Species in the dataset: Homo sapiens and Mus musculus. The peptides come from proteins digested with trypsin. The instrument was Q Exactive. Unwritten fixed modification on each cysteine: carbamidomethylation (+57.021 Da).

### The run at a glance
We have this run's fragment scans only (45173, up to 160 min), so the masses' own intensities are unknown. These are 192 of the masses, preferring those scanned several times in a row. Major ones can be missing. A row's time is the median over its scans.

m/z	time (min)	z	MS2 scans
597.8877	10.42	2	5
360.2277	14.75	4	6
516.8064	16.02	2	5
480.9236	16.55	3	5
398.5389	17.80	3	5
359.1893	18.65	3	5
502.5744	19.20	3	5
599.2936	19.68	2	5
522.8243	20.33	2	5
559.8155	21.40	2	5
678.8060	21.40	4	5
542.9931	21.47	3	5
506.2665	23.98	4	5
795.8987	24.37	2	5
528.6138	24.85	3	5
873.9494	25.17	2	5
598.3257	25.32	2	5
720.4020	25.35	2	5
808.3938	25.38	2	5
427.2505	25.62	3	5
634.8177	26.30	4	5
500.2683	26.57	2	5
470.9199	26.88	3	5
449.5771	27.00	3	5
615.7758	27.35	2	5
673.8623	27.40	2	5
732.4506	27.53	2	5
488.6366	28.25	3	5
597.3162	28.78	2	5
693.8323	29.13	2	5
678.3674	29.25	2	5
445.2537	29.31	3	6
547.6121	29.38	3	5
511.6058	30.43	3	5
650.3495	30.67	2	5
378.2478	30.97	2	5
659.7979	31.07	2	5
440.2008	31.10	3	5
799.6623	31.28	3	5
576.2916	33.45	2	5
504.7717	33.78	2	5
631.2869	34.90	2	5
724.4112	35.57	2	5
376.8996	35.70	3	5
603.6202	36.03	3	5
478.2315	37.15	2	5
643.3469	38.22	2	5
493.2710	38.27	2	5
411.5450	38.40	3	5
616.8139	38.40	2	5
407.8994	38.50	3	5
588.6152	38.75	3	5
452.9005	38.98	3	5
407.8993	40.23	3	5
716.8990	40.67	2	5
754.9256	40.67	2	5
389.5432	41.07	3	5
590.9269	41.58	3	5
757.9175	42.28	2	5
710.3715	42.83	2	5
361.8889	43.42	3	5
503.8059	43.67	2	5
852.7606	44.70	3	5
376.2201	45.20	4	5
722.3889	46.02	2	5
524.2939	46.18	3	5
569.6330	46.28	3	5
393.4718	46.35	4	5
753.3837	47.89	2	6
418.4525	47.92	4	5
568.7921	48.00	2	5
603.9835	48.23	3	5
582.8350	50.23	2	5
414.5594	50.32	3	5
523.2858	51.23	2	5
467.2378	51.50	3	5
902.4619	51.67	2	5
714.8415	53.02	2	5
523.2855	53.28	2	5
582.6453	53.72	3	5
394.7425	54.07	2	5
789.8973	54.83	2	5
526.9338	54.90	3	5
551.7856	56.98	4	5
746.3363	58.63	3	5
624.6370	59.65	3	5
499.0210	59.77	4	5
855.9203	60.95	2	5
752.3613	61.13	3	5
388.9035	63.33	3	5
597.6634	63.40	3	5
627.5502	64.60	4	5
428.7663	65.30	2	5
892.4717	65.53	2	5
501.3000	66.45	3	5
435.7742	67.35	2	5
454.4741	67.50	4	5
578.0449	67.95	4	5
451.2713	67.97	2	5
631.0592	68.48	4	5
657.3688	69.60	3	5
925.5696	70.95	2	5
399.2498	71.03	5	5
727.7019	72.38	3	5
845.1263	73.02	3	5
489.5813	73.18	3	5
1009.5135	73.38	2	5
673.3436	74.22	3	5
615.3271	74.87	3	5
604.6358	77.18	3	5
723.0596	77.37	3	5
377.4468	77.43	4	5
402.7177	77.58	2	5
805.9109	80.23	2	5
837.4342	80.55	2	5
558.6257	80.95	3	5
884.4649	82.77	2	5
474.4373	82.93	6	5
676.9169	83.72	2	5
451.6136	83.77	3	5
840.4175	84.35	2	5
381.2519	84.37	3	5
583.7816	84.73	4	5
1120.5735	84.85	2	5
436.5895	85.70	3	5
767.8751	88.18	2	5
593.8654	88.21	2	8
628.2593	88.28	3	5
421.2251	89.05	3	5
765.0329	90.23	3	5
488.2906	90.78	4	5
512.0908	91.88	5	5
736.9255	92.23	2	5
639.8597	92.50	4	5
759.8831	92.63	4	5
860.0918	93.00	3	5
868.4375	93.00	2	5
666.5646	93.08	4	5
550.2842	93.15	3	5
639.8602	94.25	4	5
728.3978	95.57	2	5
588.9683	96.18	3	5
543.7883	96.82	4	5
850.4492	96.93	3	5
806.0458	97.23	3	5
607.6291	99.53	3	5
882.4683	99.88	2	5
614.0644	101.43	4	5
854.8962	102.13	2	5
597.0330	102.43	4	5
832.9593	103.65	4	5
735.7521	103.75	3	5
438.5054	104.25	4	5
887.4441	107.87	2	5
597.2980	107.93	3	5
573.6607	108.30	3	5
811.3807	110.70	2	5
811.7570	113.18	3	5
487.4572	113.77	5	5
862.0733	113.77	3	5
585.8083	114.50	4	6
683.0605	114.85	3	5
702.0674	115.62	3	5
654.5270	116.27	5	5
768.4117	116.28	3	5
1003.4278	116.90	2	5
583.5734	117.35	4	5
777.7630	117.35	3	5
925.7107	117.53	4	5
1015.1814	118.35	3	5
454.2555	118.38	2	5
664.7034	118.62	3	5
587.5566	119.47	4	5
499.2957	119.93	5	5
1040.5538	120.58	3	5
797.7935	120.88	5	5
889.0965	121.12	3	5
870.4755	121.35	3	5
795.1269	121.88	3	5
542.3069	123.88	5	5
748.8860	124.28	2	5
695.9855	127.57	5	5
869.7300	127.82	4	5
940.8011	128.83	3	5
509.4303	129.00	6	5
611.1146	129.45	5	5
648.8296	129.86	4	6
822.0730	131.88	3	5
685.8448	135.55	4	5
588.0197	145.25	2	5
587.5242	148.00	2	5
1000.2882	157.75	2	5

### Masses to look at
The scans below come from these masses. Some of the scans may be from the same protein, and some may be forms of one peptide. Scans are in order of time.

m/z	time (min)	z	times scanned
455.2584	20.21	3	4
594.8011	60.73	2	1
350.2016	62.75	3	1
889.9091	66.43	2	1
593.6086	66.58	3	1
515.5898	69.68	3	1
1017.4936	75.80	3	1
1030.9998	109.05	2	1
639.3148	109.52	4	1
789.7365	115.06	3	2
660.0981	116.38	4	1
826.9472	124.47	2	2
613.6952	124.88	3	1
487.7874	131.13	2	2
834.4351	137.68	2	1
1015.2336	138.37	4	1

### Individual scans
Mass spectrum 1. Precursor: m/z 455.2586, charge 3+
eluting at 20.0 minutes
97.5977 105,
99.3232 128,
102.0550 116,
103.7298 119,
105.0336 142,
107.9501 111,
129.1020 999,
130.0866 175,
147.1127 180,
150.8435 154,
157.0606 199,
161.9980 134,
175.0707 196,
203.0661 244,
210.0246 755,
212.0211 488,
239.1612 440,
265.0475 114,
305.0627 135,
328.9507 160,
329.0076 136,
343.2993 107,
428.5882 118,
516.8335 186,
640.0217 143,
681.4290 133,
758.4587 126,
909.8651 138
Interpreted peaks: no assignments
Best match: not identified

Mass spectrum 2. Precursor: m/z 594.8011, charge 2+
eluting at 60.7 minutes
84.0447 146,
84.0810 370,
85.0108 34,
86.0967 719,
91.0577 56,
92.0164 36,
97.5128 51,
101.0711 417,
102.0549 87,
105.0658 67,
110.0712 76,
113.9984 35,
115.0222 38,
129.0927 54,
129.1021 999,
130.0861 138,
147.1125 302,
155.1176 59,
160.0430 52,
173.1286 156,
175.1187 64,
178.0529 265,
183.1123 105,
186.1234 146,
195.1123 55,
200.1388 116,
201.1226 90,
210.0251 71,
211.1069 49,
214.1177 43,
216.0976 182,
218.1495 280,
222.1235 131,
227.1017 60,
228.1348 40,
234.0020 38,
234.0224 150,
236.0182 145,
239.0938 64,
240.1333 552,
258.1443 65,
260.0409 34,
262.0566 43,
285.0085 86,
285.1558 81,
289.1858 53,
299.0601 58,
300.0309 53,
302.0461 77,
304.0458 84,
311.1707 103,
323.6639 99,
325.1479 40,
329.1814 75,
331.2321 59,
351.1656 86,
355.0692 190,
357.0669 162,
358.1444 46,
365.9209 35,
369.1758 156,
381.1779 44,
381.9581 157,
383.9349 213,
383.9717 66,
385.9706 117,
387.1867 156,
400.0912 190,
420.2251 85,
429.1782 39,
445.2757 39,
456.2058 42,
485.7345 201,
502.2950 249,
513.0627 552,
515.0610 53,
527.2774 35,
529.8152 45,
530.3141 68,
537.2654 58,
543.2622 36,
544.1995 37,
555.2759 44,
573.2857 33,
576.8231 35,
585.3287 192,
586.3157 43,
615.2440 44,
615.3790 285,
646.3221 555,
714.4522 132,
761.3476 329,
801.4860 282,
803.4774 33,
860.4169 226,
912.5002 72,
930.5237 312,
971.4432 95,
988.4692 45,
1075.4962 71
Interpreted peaks: 147.11: y1, 218.15: y2, 289.19: y3, 420.23: y4, 646.32: y6, 323.66: y6++, 761.35: y7, 381.18: y7++, 860.42: y8, 988.47: y9, 1075.50: y10, 201.12: b2, 329.18: b3, 971.44: b9, 129.10: y1-H2O, 130.09: y1-NH3, 200.14: y2-H2O, 485.73: y9-H2O++, 183.11: b2-H2O, 311.17: b3-H2O, 173.13: a2, 358.14: internal-PEM, 429.18: internal-PEMA, 84.04: imm E-H2O, 84.08: imm K-NH3, 86.10: imm L/I, 101.07: imm Q, 102.05: imm E
Best match: LSQVDPEMAAK, secure

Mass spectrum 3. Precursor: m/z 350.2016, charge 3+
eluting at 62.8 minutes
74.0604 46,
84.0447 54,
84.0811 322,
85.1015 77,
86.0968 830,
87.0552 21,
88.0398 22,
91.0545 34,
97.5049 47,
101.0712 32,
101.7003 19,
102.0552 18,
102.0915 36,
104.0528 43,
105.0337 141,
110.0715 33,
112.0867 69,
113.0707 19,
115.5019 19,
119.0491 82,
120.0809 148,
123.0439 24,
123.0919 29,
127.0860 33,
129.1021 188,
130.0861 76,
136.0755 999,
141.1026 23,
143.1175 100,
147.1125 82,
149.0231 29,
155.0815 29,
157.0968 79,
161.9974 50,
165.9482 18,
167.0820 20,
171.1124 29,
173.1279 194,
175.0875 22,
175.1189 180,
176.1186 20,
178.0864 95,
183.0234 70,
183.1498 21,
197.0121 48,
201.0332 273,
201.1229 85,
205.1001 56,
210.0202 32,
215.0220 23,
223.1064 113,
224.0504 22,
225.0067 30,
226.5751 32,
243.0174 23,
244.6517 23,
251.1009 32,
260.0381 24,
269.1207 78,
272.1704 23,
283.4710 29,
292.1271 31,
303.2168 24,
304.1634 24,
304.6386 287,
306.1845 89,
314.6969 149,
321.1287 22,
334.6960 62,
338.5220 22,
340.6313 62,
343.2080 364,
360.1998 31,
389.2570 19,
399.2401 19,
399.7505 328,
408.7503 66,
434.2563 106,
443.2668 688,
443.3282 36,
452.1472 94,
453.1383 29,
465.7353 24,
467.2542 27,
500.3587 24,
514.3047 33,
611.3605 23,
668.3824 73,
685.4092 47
Interpreted peaks: 175.12: y1, 314.70: y5++, 685.41: y6, 343.21: y6++, 399.75: y7++, 443.27: y8++, 251.10: b2, 514.30: y4-NH3, 611.36: y5-NH3, 306.18: y5-NH3++, 668.38: y6-NH3, 334.70: y6-NH3++, 434.26: y8-H2O++, 223.11: a2, 127.09: internal-GP-CO, 143.12: internal-LG-CO, 155.08: internal-GP, 171.11: internal-LG, 173.13: internal-SL-CO, 201.12: internal-SL, 86.10: imm L/I, 112.09: imm R-NH3, 136.08: imm Y
Best match: YSLGPSLRR, secure

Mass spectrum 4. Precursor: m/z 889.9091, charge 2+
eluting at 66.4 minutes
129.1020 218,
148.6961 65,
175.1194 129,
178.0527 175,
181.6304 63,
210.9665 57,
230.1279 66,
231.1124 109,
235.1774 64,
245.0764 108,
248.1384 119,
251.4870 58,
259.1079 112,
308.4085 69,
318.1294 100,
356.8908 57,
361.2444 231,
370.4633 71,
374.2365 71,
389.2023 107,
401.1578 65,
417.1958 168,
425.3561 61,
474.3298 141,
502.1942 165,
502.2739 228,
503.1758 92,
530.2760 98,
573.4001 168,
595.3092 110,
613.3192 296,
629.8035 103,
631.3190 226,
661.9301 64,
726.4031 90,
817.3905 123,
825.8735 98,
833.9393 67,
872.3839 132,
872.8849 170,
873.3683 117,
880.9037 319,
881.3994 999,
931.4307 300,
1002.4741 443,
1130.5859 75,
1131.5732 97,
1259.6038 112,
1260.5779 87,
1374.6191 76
Interpreted peaks: 175.12: y1, 502.27: y4, 631.32: y5, 817.39: y6, 931.43: y7, 1002.47: y8, 1130.59: y9, 1259.60: y10, 1374.62: y11, 825.87: y13++, 259.11: b2-NH3, 502.19: b4-H2O, 503.18: b4-NH3, 248.14: a2, 880.90: prec-H2O++, 881.40: prec-NH3++, 245.08: internal-ED
Best match: QFEDEKANWEAQQR, secure

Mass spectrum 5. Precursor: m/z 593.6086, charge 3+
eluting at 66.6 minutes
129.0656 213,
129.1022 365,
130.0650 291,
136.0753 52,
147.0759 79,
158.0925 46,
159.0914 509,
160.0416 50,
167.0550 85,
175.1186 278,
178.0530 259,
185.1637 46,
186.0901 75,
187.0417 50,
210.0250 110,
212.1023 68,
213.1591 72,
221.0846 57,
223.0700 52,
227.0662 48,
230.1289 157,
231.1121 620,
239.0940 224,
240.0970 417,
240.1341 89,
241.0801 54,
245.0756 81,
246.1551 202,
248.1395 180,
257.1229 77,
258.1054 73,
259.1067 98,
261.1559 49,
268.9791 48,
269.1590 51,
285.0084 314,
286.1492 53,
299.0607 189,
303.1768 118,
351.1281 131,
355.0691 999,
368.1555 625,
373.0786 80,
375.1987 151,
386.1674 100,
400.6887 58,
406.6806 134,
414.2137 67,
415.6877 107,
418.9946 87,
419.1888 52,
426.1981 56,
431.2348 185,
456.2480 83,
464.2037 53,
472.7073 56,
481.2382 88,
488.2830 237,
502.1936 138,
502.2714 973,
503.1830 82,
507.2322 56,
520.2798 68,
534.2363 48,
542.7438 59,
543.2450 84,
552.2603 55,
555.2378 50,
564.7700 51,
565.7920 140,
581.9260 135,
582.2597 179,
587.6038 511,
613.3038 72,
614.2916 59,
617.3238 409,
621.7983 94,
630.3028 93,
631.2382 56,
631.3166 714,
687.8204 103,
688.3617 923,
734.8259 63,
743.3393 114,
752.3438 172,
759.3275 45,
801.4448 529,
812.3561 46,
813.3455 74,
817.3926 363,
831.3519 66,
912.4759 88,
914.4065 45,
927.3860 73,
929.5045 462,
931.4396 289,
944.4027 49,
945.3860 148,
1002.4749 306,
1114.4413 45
Same neutral mass as scan 4, in a different charge state and at about the same time. Shared peaks include that scan's y1, y4, y5, y6, y7 and y8.
Interpreted peaks: 175.12: y1, 303.18: y2, 431.23: y3, 502.27: y4, 631.32: y5, 817.39: y6, 931.44: y7, 1002.47: y8, 565.79: y9++, 630.30: y10++, 687.82: y11++, 752.34: y12++, 158.09: y1-NH3, 286.15: y2-NH3, 414.21: y3-NH3, 613.30: y5-H2O, 614.29: y5-NH3, 400.69: y6-NH3++, 914.41: y7-NH3, 621.80: y10-NH3++, 743.34: y12-H2O++, 259.11: b2-NH3, 502.19: b4-H2O, 631.24: b5-H2O, 759.33: b6-H2O, 831.35: b7-NH3, 415.69: b7-H2O++, 944.40: b8-H2O, 945.39: b8-NH3, 472.71: b8-H2O++, 248.14: a2, 587.60: prec-H2O+++, 159.09: imm W
Best match: QFEDEKANWEAQQR, secure
Probable second peptide in the scan: EQQLAEIEAR, 2+, precursor 593.81. Ions: 246.16: y2, 258.11: b2, 375.20: y3, 386.17: b3, 488.28: y4, 617.32: y5, 688.36: y6, 801.44: y7, 929.50: y8

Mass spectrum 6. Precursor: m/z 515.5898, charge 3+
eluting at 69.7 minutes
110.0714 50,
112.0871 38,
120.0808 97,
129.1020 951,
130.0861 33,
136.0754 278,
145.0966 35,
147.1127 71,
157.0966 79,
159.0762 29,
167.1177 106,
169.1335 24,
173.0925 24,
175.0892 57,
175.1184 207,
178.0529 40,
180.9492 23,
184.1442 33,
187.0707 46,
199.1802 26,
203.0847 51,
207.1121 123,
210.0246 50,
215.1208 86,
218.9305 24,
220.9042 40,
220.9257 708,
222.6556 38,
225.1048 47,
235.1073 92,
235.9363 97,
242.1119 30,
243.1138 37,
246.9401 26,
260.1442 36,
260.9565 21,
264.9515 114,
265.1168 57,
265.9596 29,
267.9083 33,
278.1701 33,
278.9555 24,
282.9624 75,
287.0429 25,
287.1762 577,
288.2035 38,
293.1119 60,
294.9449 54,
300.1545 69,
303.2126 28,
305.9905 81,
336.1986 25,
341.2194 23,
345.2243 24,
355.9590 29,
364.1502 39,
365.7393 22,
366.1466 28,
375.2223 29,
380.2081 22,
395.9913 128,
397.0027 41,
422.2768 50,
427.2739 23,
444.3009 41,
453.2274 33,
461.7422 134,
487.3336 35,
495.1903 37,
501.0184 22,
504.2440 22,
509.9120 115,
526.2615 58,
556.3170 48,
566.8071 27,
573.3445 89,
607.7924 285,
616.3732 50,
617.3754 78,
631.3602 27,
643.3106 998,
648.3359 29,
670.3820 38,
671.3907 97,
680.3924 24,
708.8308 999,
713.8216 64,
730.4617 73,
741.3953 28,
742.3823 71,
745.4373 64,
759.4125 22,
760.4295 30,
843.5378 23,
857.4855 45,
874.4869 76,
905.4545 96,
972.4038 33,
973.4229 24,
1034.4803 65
Interpreted peaks: 175.12: y1, 288.20: y2, 444.30: y3, 222.66: y3++, 573.34: y4, 287.18: y4++, 759.41: y6, 380.21: y6++, 461.74: y7++, 526.26: y8++, 607.79: y9++, 643.31: y10++, 708.83: y11++, 260.14: b2, 972.40: b8, 427.27: y3-NH3, 556.32: y4-NH3, 278.17: y4-H2O++, 741.40: y6-H2O, 742.38: y6-NH3, 905.45: y7-NH3, 453.23: y7-NH3++, 1034.48: y8-NH3, 243.11: b2-NH3, 509.91: prec-NH3+++, 159.08: internal-AD-CO, 175.09: internal-MA-CO, 187.07: internal-AD, 203.08: internal-MA, 207.11: internal-AY-CO, 235.11: internal-AY, 265.12: internal-YE-CO, 293.11: internal-YE, 364.15: internal-AYE, 366.15: internal-MAY, 495.19: internal-MAYE, 112.09: imm R-NH3, 136.08: imm Y
Best match: KMAYEYADERLR, secure

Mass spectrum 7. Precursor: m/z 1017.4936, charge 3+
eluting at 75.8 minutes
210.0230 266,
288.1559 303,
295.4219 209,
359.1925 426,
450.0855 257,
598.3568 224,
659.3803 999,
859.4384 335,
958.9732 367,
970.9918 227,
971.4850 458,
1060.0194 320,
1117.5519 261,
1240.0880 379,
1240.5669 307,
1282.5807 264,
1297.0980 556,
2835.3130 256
Interpreted peaks: 659.38: y6, 1060.02: y19++, 1117.55: y20++, 1240.09: y22++, 1297.10: y23++, 288.16: b3, 359.19: b4
Best match: STVAVNMNDLGSQPHEDREPVDPTTKGR, probable

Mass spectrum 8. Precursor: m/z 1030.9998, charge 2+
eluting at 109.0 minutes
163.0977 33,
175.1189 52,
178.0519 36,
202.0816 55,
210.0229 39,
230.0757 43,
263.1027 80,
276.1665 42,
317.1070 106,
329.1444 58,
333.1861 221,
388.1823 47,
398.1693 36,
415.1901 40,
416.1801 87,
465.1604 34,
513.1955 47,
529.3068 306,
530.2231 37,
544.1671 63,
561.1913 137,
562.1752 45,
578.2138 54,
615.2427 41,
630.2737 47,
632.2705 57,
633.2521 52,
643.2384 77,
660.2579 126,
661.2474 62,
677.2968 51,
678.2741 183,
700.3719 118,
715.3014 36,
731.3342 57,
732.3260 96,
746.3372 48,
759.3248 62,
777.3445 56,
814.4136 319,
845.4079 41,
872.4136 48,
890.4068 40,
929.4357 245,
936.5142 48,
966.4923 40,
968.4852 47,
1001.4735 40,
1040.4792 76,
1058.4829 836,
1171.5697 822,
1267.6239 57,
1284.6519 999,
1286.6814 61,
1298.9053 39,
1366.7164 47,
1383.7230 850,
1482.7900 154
Interpreted peaks: 175.12: y1, 276.17: y2, 333.19: y3, 529.31: y5, 700.37: y7, 814.41: y8, 929.44: y9, 1058.48: y10, 1171.57: y11, 1284.65: y12, 1383.72: y13, 1482.79: y14, 263.10: b2, 465.16: b4, 678.27: b6, 777.34: b7, 1040.48: y10-H2O, 1267.62: y12-NH3, 561.19: b5-H2O, 562.18: b5-NH3, 660.26: b6-H2O, 661.25: b6-NH3, 759.32: b7-H2O, 872.41: b8-H2O, 202.08: internal-N[Deamidated]N-CO, 230.08: internal-N[Deamidated]N, 317.11: internal-SN[Deamidated]N, 329.14: internal-N[Deamidated]NV, 416.18: internal-SN[Deamidated]NV
Best match: FDSN[Deamidated]NVVLIEDNGNPVGTR, probable

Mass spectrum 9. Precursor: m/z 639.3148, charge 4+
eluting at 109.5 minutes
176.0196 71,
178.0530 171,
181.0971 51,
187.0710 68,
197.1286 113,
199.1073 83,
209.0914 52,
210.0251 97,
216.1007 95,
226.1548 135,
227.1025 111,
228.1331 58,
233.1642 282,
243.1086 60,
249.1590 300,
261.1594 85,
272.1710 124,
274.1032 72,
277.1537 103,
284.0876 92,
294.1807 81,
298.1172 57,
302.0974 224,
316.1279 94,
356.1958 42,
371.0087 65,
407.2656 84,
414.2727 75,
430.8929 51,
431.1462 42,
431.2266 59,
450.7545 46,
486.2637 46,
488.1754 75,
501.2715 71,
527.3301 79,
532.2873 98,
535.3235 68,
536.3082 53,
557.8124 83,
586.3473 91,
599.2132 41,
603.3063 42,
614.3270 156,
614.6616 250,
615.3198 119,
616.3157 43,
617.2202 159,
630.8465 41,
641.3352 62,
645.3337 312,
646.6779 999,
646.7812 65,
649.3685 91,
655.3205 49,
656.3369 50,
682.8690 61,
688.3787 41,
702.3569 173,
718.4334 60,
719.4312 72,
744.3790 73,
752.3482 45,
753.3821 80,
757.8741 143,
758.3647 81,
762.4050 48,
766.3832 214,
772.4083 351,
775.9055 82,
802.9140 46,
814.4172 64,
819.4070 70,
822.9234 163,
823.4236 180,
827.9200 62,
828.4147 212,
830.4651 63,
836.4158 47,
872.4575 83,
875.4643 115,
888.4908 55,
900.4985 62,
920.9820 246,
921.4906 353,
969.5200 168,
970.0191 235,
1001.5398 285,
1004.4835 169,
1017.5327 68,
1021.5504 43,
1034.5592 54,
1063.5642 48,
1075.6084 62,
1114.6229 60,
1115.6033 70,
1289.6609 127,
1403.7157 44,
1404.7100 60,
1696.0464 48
Interpreted peaks: 272.17: y2, 586.35: y4, 772.41: y6, 900.50: y7, 450.75: y7++, 1063.56: y8, 532.29: y8++, 1289.66: y10, 645.33: y10++, 1403.72: y11, 702.36: y11++, 766.38: y12++, 822.92: y13++, 872.46: y14++, 920.98: y15++, 614.33: y15+++, 969.52: y16++, 646.68: y16+++, 302.10: b3, 488.18: b4, 617.22: b5, 757.87: y12-NH3++, 814.42: y13-NH3++, 284.09: b3-H2O, 599.21: b5-H2O, 274.10: a3, 294.18: internal-PPV, 407.27: internal-PPVI, 535.32: internal-PPVIQ, 649.37: internal-PPVIQN, 614.66: y15+++ 13C, 823.42: y13++ 13C, 921.49: y15++ 13C, 970.02: y16++ 13C, 1404.71: y11 13C
Best match: DGEWEPPVIQNPEYKGEWKPR, secure

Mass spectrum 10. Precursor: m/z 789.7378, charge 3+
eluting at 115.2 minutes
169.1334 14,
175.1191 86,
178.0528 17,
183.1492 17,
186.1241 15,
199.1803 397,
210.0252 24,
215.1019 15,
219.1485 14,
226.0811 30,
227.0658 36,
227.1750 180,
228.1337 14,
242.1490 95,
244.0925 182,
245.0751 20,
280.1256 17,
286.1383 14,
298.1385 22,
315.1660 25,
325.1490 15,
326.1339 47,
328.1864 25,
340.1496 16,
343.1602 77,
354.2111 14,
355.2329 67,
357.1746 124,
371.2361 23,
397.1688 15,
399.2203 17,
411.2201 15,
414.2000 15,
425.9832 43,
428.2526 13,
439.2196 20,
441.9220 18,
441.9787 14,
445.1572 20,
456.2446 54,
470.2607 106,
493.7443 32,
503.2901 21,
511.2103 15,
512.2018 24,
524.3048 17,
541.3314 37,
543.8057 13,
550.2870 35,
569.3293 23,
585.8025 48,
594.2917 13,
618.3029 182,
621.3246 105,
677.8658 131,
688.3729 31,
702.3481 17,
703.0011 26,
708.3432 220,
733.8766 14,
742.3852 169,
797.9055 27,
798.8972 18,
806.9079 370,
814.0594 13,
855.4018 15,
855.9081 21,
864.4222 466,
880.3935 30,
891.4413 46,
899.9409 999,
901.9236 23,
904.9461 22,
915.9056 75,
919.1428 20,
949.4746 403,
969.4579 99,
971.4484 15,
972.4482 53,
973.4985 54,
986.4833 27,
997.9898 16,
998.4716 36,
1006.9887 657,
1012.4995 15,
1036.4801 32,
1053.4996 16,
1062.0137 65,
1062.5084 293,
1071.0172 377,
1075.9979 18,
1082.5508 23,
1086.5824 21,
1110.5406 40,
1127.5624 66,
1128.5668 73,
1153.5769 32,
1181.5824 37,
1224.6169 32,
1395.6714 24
Interpreted peaks: 175.12: y1, 371.24: y3, 186.12: y3++, 618.30: y5, 986.48: y8, 493.74: y8++, 550.29: y9++, 585.80: y10++, 621.32: y11++, 677.87: y12++, 742.39: y13++, 806.91: y14++, 864.42: y15++, 899.94: y16++, 949.47: y17++, 1006.99: y18++, 1071.02: y19++, 1127.56: y20++, 227.18: b2, 355.23: b3, 470.26: b4, 569.33: b5, 354.21: y3-NH3, 969.46: y8-NH3, 1153.58: y10-NH3, 1224.62: y11-NH3, 733.88: y13-NH3++, 797.91: y14-H2O++, 855.91: y15-NH3++, 997.99: y18-H2O++, 998.47: y18-NH3++, 1062.01: y19-H2O++, 1062.51: y19-NH3++, 199.18: a2, 541.33: a5, 215.10: internal-DV, 227.07: internal-DE-H2O, 242.15: internal-LQ, 244.09: internal-QD, 245.08: internal-DE, 286.14: internal-DVA, 343.16: internal-QDV, 357.17: internal-LQD, 414.20: internal-QDVA, 445.16: internal-ADEE, 456.24: internal-LQDV
Best match: ILQDVADEEIAALPRDSCPVR, secure

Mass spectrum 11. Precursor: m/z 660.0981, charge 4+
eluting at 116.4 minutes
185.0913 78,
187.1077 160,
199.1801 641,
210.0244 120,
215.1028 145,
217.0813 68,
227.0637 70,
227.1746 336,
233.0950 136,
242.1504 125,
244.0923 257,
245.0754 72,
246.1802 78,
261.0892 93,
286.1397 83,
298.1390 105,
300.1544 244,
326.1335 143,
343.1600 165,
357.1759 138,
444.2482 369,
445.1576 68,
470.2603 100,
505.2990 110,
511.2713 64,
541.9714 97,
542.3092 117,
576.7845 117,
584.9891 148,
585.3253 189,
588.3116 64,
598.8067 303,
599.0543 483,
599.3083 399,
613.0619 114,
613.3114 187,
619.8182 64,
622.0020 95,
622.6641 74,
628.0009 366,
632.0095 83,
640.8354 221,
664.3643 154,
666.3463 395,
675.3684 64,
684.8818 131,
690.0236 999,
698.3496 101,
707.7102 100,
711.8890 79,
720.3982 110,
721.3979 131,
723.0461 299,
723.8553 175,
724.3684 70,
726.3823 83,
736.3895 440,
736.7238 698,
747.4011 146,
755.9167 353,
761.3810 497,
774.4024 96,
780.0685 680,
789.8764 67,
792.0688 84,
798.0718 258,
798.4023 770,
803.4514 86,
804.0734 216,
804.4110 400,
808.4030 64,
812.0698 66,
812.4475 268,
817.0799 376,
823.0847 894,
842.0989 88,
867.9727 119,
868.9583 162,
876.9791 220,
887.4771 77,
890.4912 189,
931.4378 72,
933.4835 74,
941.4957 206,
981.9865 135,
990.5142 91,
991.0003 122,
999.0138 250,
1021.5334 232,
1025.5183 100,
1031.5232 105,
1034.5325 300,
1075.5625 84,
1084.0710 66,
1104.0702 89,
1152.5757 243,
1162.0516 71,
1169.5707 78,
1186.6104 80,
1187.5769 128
Interpreted peaks: 887.48: y7, 444.25: y7++, 684.88: y11++, 720.40: y12++, 755.92: y13++, 812.45: y14++, 541.97: y14+++, 876.98: y15++, 584.99: y15+++, 941.50: y16++, 628.00: y16+++, 999.01: y17++, 666.35: y17+++, 1034.53: y18++, 690.02: y18+++, 1084.07: y19++, 723.05: y19+++, 761.38: y20+++, 804.07: y21+++, 227.17: b2, 470.26: b4, 619.82: y10-NH3++, 711.89: y12-NH3++, 747.40: y13-NH3++, 803.45: y14-H2O++, 867.97: y15-H2O++, 1025.52: y18-H2O++, 1075.56: y19-NH3++, 199.18: a2, 286.14: internal-DVA, 343.16: internal-QDV, 357.18: internal-LQD, 445.16: internal-ADEE, 542.31: y14+++ 13C, 585.33: y15+++ 13C, 804.41: y21+++ 13C
Best match: ILQDVADEEIAALPRDSCPVRIR isolated at M+1, favoured / ILQ[Deamidated]DVADEEIAALPRDSCPVRIR, outside chance

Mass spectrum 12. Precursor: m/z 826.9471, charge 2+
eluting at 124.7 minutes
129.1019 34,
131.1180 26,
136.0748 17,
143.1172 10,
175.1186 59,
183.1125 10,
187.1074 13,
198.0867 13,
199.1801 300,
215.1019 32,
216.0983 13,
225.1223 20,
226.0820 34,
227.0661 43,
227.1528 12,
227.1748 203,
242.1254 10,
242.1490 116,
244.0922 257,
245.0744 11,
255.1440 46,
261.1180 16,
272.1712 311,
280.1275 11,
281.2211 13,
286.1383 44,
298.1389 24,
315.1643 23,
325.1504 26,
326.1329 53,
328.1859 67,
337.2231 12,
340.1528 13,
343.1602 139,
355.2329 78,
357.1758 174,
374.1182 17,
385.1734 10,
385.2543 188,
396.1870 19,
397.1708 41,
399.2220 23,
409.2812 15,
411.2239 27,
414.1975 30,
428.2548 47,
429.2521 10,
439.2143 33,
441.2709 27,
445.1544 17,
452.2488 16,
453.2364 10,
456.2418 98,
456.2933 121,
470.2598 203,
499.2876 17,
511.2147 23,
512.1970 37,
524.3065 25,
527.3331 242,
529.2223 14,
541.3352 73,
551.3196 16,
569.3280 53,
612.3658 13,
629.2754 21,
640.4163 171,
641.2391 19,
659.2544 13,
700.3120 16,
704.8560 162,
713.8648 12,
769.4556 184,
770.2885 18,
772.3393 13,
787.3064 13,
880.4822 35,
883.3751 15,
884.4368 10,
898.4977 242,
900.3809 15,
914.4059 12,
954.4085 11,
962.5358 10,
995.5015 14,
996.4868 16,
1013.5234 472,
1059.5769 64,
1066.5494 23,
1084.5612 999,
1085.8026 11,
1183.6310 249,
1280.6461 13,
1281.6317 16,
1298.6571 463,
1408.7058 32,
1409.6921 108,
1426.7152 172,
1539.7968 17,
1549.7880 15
Relative to scan 10, the neutral mass is about 714.31 Da lighter. Recurring here: scan 10's b2, b3, b4, b5 and y1. Moved by the same mass, divided by the ion's charge: that scan's y8 to 272.17 (y2 here), y19++ to 713.86 (y13++ here).
Interpreted peaks: 175.12: y1, 272.17: y2, 385.25: y3, 456.29: y4, 527.33: y5, 640.42: y6, 769.46: y7, 898.50: y8, 1013.52: y9, 1084.56: y10, 1183.63: y11, 1298.66: y12, 1426.72: y13, 713.86: y13++, 1539.80: y14, 227.17: b2, 355.23: b3, 470.26: b4, 569.33: b5, 884.44: b8, 255.14: y2-NH3, 880.48: y8-H2O, 1066.55: y10-H2O, 1280.65: y12-H2O, 1281.63: y12-NH3, 1408.71: y13-H2O, 1409.69: y13-NH3, 704.86: y13-H2O++, 337.22: b3-H2O, 452.25: b4-H2O, 453.24: b4-NH3, 551.32: b5-H2O, 199.18: a2, 541.34: a5, 187.11: internal-DV-CO, 215.10: internal-DV, 216.10: internal-QD-CO, 227.07: internal-DE-H2O, 242.15: internal-LQ, 244.09: internal-QD, 245.07: internal-DE, 286.14: internal-DVA, 343.16: internal-QDV, 357.18: internal-LQD, 374.12: internal-DEE, 414.20: internal-QDVA, 445.15: internal-ADEE, 456.24: internal-LQDV
Best match: ILQDVADEEIAALPR, secure

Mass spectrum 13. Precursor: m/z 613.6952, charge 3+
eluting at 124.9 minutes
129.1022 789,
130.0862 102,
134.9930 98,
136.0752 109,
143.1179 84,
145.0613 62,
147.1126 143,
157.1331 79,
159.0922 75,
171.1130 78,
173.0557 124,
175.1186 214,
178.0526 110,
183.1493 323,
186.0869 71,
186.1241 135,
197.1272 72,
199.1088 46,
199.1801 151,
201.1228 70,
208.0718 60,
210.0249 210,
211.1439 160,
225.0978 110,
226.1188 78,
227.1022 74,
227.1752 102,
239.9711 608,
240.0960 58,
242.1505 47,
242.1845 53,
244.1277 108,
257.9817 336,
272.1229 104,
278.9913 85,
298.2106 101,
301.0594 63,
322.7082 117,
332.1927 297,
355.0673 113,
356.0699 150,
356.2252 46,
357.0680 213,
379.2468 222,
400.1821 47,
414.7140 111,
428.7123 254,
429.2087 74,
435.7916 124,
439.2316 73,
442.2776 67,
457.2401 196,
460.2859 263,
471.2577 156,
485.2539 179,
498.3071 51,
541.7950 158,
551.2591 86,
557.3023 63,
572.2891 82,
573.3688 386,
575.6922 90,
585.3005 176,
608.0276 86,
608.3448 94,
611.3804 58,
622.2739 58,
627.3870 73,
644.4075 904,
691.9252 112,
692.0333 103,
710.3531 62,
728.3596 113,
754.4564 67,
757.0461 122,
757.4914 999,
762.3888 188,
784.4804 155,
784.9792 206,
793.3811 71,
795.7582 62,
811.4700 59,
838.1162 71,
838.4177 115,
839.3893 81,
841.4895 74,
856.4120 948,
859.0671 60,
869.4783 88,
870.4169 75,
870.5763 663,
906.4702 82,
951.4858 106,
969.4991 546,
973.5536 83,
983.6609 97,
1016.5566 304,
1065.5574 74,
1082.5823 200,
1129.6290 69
Interpreted peaks: 147.11: y1, 332.19: y3, 460.29: y4, 573.37: y5, 644.41: y6, 322.71: y6++, 757.49: y7, 379.25: y7++, 870.58: y8, 435.79: y8++, 983.66: y9, 691.93: y13++, 784.48: y15++, 173.06: b2, 272.12: b3, 457.24: b5, 728.36: b8, 856.41: b9, 428.71: b9++, 969.50: b10, 485.25: b10++, 1082.58: b11, 541.80: b11++, 129.10: y1-H2O, 130.09: y1-NH3, 442.28: y4-H2O, 627.39: y6-NH3, 439.23: b5-H2O, 710.35: b8-H2O, 839.39: b9-NH3, 951.49: b10-H2O, 1065.56: b11-NH3, 145.06: a2, 244.13: a3, 186.09: internal-GQ, 186.12: internal-GK, 199.18: internal-IL-CO, 227.18: internal-IL, 242.15: internal-QI, 242.18: internal-IK, 298.21: internal-LLA, 400.18: internal-VGDQ, 784.98: y15++ 13C
Best match: N[Deamidated]GVGKVGDQILLAIKGQK, secure

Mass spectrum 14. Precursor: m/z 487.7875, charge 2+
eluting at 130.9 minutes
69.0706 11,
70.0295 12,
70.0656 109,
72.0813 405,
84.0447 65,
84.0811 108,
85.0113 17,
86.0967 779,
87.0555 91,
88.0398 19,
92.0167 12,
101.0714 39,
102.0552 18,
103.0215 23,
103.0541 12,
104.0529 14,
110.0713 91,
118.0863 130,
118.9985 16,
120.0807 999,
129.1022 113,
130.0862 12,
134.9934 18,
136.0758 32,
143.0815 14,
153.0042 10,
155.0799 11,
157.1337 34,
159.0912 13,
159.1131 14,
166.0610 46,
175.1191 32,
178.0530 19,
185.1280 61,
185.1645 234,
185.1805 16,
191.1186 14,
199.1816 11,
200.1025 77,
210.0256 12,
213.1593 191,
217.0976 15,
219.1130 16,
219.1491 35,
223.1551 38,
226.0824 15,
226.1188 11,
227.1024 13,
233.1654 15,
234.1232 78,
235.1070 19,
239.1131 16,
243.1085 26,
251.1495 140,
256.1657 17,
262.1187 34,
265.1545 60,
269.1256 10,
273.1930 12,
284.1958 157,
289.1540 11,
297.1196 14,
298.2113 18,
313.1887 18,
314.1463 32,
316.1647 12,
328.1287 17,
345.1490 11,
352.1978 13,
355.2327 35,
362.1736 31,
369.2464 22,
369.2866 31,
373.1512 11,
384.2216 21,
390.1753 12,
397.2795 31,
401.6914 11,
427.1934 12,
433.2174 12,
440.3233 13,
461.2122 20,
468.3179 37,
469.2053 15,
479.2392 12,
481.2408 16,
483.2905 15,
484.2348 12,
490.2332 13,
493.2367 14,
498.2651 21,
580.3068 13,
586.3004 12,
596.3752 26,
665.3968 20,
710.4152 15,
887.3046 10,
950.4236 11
Interpreted peaks: 118.09: y1, 265.15: y2, 213.16: b2, 284.20: b3, 397.28: b4, 468.32: b5, 596.38: b6, 710.42: b7, 362.17: y3-NH3, 490.23: y4-NH3, 185.16: a2, 369.29: a4, 440.32: a5, 157.13: internal-LA-CO, 185.13: internal-LA, 200.10: internal-AQ, 234.12: internal-NF-CO, 243.11: internal-QN, 256.17: internal-AIA, 262.12: internal-NF, 298.21: internal-LAI, 313.19: internal-IAQ, 314.15: internal-AQN, 369.25: internal-LAIA, 384.22: internal-AIAQ, 390.18: internal-QNF, 461.21: internal-AQNF, 72.08: imm V, 84.04: imm Q-NH3, 86.10: imm L/I, 87.06: imm N, 101.07: imm Q, 120.08: imm F
Best match: VLAIAQNFV, secure

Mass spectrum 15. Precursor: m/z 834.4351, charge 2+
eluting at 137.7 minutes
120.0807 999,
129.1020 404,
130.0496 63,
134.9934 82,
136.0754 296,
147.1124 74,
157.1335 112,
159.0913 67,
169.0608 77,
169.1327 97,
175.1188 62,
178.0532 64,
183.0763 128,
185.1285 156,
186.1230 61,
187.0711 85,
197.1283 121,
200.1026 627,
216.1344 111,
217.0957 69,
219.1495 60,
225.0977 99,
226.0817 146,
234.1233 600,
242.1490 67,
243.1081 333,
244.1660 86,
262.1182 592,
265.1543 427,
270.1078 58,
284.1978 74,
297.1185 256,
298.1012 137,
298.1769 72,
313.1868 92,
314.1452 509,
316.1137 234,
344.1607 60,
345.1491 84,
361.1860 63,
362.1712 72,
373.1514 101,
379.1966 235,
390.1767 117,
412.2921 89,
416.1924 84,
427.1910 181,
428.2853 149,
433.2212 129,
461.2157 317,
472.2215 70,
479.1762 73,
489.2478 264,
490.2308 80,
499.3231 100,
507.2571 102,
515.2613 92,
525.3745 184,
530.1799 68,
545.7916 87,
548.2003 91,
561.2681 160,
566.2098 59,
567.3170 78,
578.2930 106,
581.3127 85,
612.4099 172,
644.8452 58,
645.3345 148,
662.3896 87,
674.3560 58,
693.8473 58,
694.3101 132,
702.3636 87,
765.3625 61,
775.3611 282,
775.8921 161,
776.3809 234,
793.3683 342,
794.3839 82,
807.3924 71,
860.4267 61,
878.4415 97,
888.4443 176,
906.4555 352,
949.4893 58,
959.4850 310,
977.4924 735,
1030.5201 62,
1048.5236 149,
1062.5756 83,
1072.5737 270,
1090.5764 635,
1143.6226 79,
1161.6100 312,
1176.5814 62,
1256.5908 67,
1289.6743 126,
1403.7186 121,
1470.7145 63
Relative to scan 14, this peptide measures about 693.30 Da heavier. The peaks in common include that scan's y2. Shifted by that mass: that scan's b2 to 906.46 (b8 here), b3 to 977.49 (b9 here), b4 to 1090.58 (b10 here), b5 to 1161.61 (b11 here), b6 to 1289.67 (b12 here).
Interpreted peaks: 265.15: y2, 379.20: y3, 507.26: y4, 578.29: y5, 187.07: b2, 316.11: b3, 479.18: b4, 566.21: b5, 694.31: b6, 793.37: b7, 906.46: b8, 977.49: b9, 489.25: b9++, 1090.58: b10, 545.79: b10++, 1161.61: b11, 581.31: b11++, 1289.67: b12, 645.33: b12++, 1403.72: b13, 702.36: b13++, 775.89: b14++, 361.19: y3-H2O, 362.17: y3-NH3, 490.23: y4-NH3, 561.27: y5-NH3, 674.36: y6-NH3, 169.06: b2-H2O, 298.10: b3-H2O, 548.20: b5-H2O, 775.36: b7-H2O, 888.44: b8-H2O, 959.49: b9-H2O, 1072.57: b10-H2O, 693.85: b13-NH3++, 1062.58: a10, 157.13: internal-LA-CO, 185.13: internal-LA, 200.10: internal-AQ, 216.13: internal-SK, 234.12: internal-NF-CO, 243.11: internal-QN, 262.12: internal-NF, 284.20: internal-VLA, 313.19: internal-IAQ, 314.15: internal-AQN, 390.18: internal-QNF, 412.29: internal-KVLA, 428.29: internal-SKVL, 461.22: internal-AQNF, 120.08: imm F, 136.08: imm Y
Best match: EGEYSKVLAIAQNFV, secure

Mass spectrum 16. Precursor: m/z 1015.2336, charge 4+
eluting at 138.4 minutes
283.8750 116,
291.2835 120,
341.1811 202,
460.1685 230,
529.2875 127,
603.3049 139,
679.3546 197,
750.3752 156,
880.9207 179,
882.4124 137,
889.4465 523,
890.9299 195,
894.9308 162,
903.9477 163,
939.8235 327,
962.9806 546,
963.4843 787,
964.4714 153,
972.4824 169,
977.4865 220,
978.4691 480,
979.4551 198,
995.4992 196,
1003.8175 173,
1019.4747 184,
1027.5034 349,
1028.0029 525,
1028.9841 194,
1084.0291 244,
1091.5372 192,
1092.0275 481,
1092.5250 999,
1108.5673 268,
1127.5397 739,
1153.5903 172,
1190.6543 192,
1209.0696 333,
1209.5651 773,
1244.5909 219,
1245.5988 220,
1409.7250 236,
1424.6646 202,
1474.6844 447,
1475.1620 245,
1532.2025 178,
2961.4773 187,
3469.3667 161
Interpreted peaks: 1190.65: y11, 889.45: y16++, 962.98: y17++, 1027.50: y18++, 1092.03: y19++, 1127.54: y20++, 1209.07: y21++, 1244.59: y22++, 978.47: y34++++, 1108.57: b10, 341.18: b4-H2O, 1091.54: b10-NH3, 460.17: internal-TNDE, 963.48: y17++ 13C, 1028.00: y18++ 13C, 1092.53: y19++ 13C, 1209.57: y21++ 13C
Best match: SGTIFDNFLITNDEAYAEEFGNETWGVTKAAEKQMK isolated at M+3, probable / SGTIFDNFLITN[Deamidated]DEAYAEEFGNETWGVTKAAEKQMK isolated at M+2, outside chance

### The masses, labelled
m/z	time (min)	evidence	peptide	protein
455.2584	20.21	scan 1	no label	-
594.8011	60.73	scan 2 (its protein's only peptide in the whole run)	LSQVDPEMAAK	TRIT1 (rests on one peptide)
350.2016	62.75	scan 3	YSLGPSLRR	ITPR3
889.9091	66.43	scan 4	QFEDEKANWEAQQR	SEPTIN7
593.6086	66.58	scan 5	QFEDEKANWEAQQR	SEPTIN7
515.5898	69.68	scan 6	KMAYEYADERLR	MRPS14
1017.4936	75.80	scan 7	STVAVNMNDLGSQPHEDREPVDPTTKGR	ITPR3
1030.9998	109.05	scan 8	FDSN[Deamidated]NVVLIEDNGNPVGTR	MRPL14
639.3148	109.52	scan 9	DGEWEPPVIQNPEYKGEWKPR	CALR
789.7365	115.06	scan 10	ILQDVADEEIAALPRDSCPVR	MRPS14
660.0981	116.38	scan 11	ILQDVADEEIAALPRDSCPVRIR isolated at M+1 (uncertain)	MRPS14
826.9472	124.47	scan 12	ILQDVADEEIAALPR	MRPS14
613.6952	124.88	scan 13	N[Deamidated]GVGKVGDQILLAIKGQK	MRPL14
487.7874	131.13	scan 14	VLAIAQNFV	MRPL14
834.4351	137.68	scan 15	EGEYSKVLAIAQNFV	MRPL14
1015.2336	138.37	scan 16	SGTIFDNFLITNDEAYAEEFGNETWGVTKAAEKQMK isolated at M+3	CALR

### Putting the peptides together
- Scans 3 and 7: 2 peptides of Inositol 1,4,5-trisphosphate-gated calcium channel ITPR3 (ITPR3, Q14573). These scans cover residues 1802-1829 and 1842-1850 of its 2671 residues.
- Scans 6, 10, 11 and 12: 4 peptides of Small ribosomal subunit protein uS14m (MRPS14, O60783). These scans cover residues 42-53 and 66-88 of its 128 residues.
- Scans 8, 13, 14 and 15: 4 peptides of Large ribosomal subunit protein uL14m (MRPL14, Q6P1L8). These scans cover residues 64-81, 100-118 and 131-145 of its 145 residues.
- Scans 9 and 16: 2 peptides of Calreticulin (CALR, P27797). These scans cover residues 258-278 and 323-358 of its 417 residues.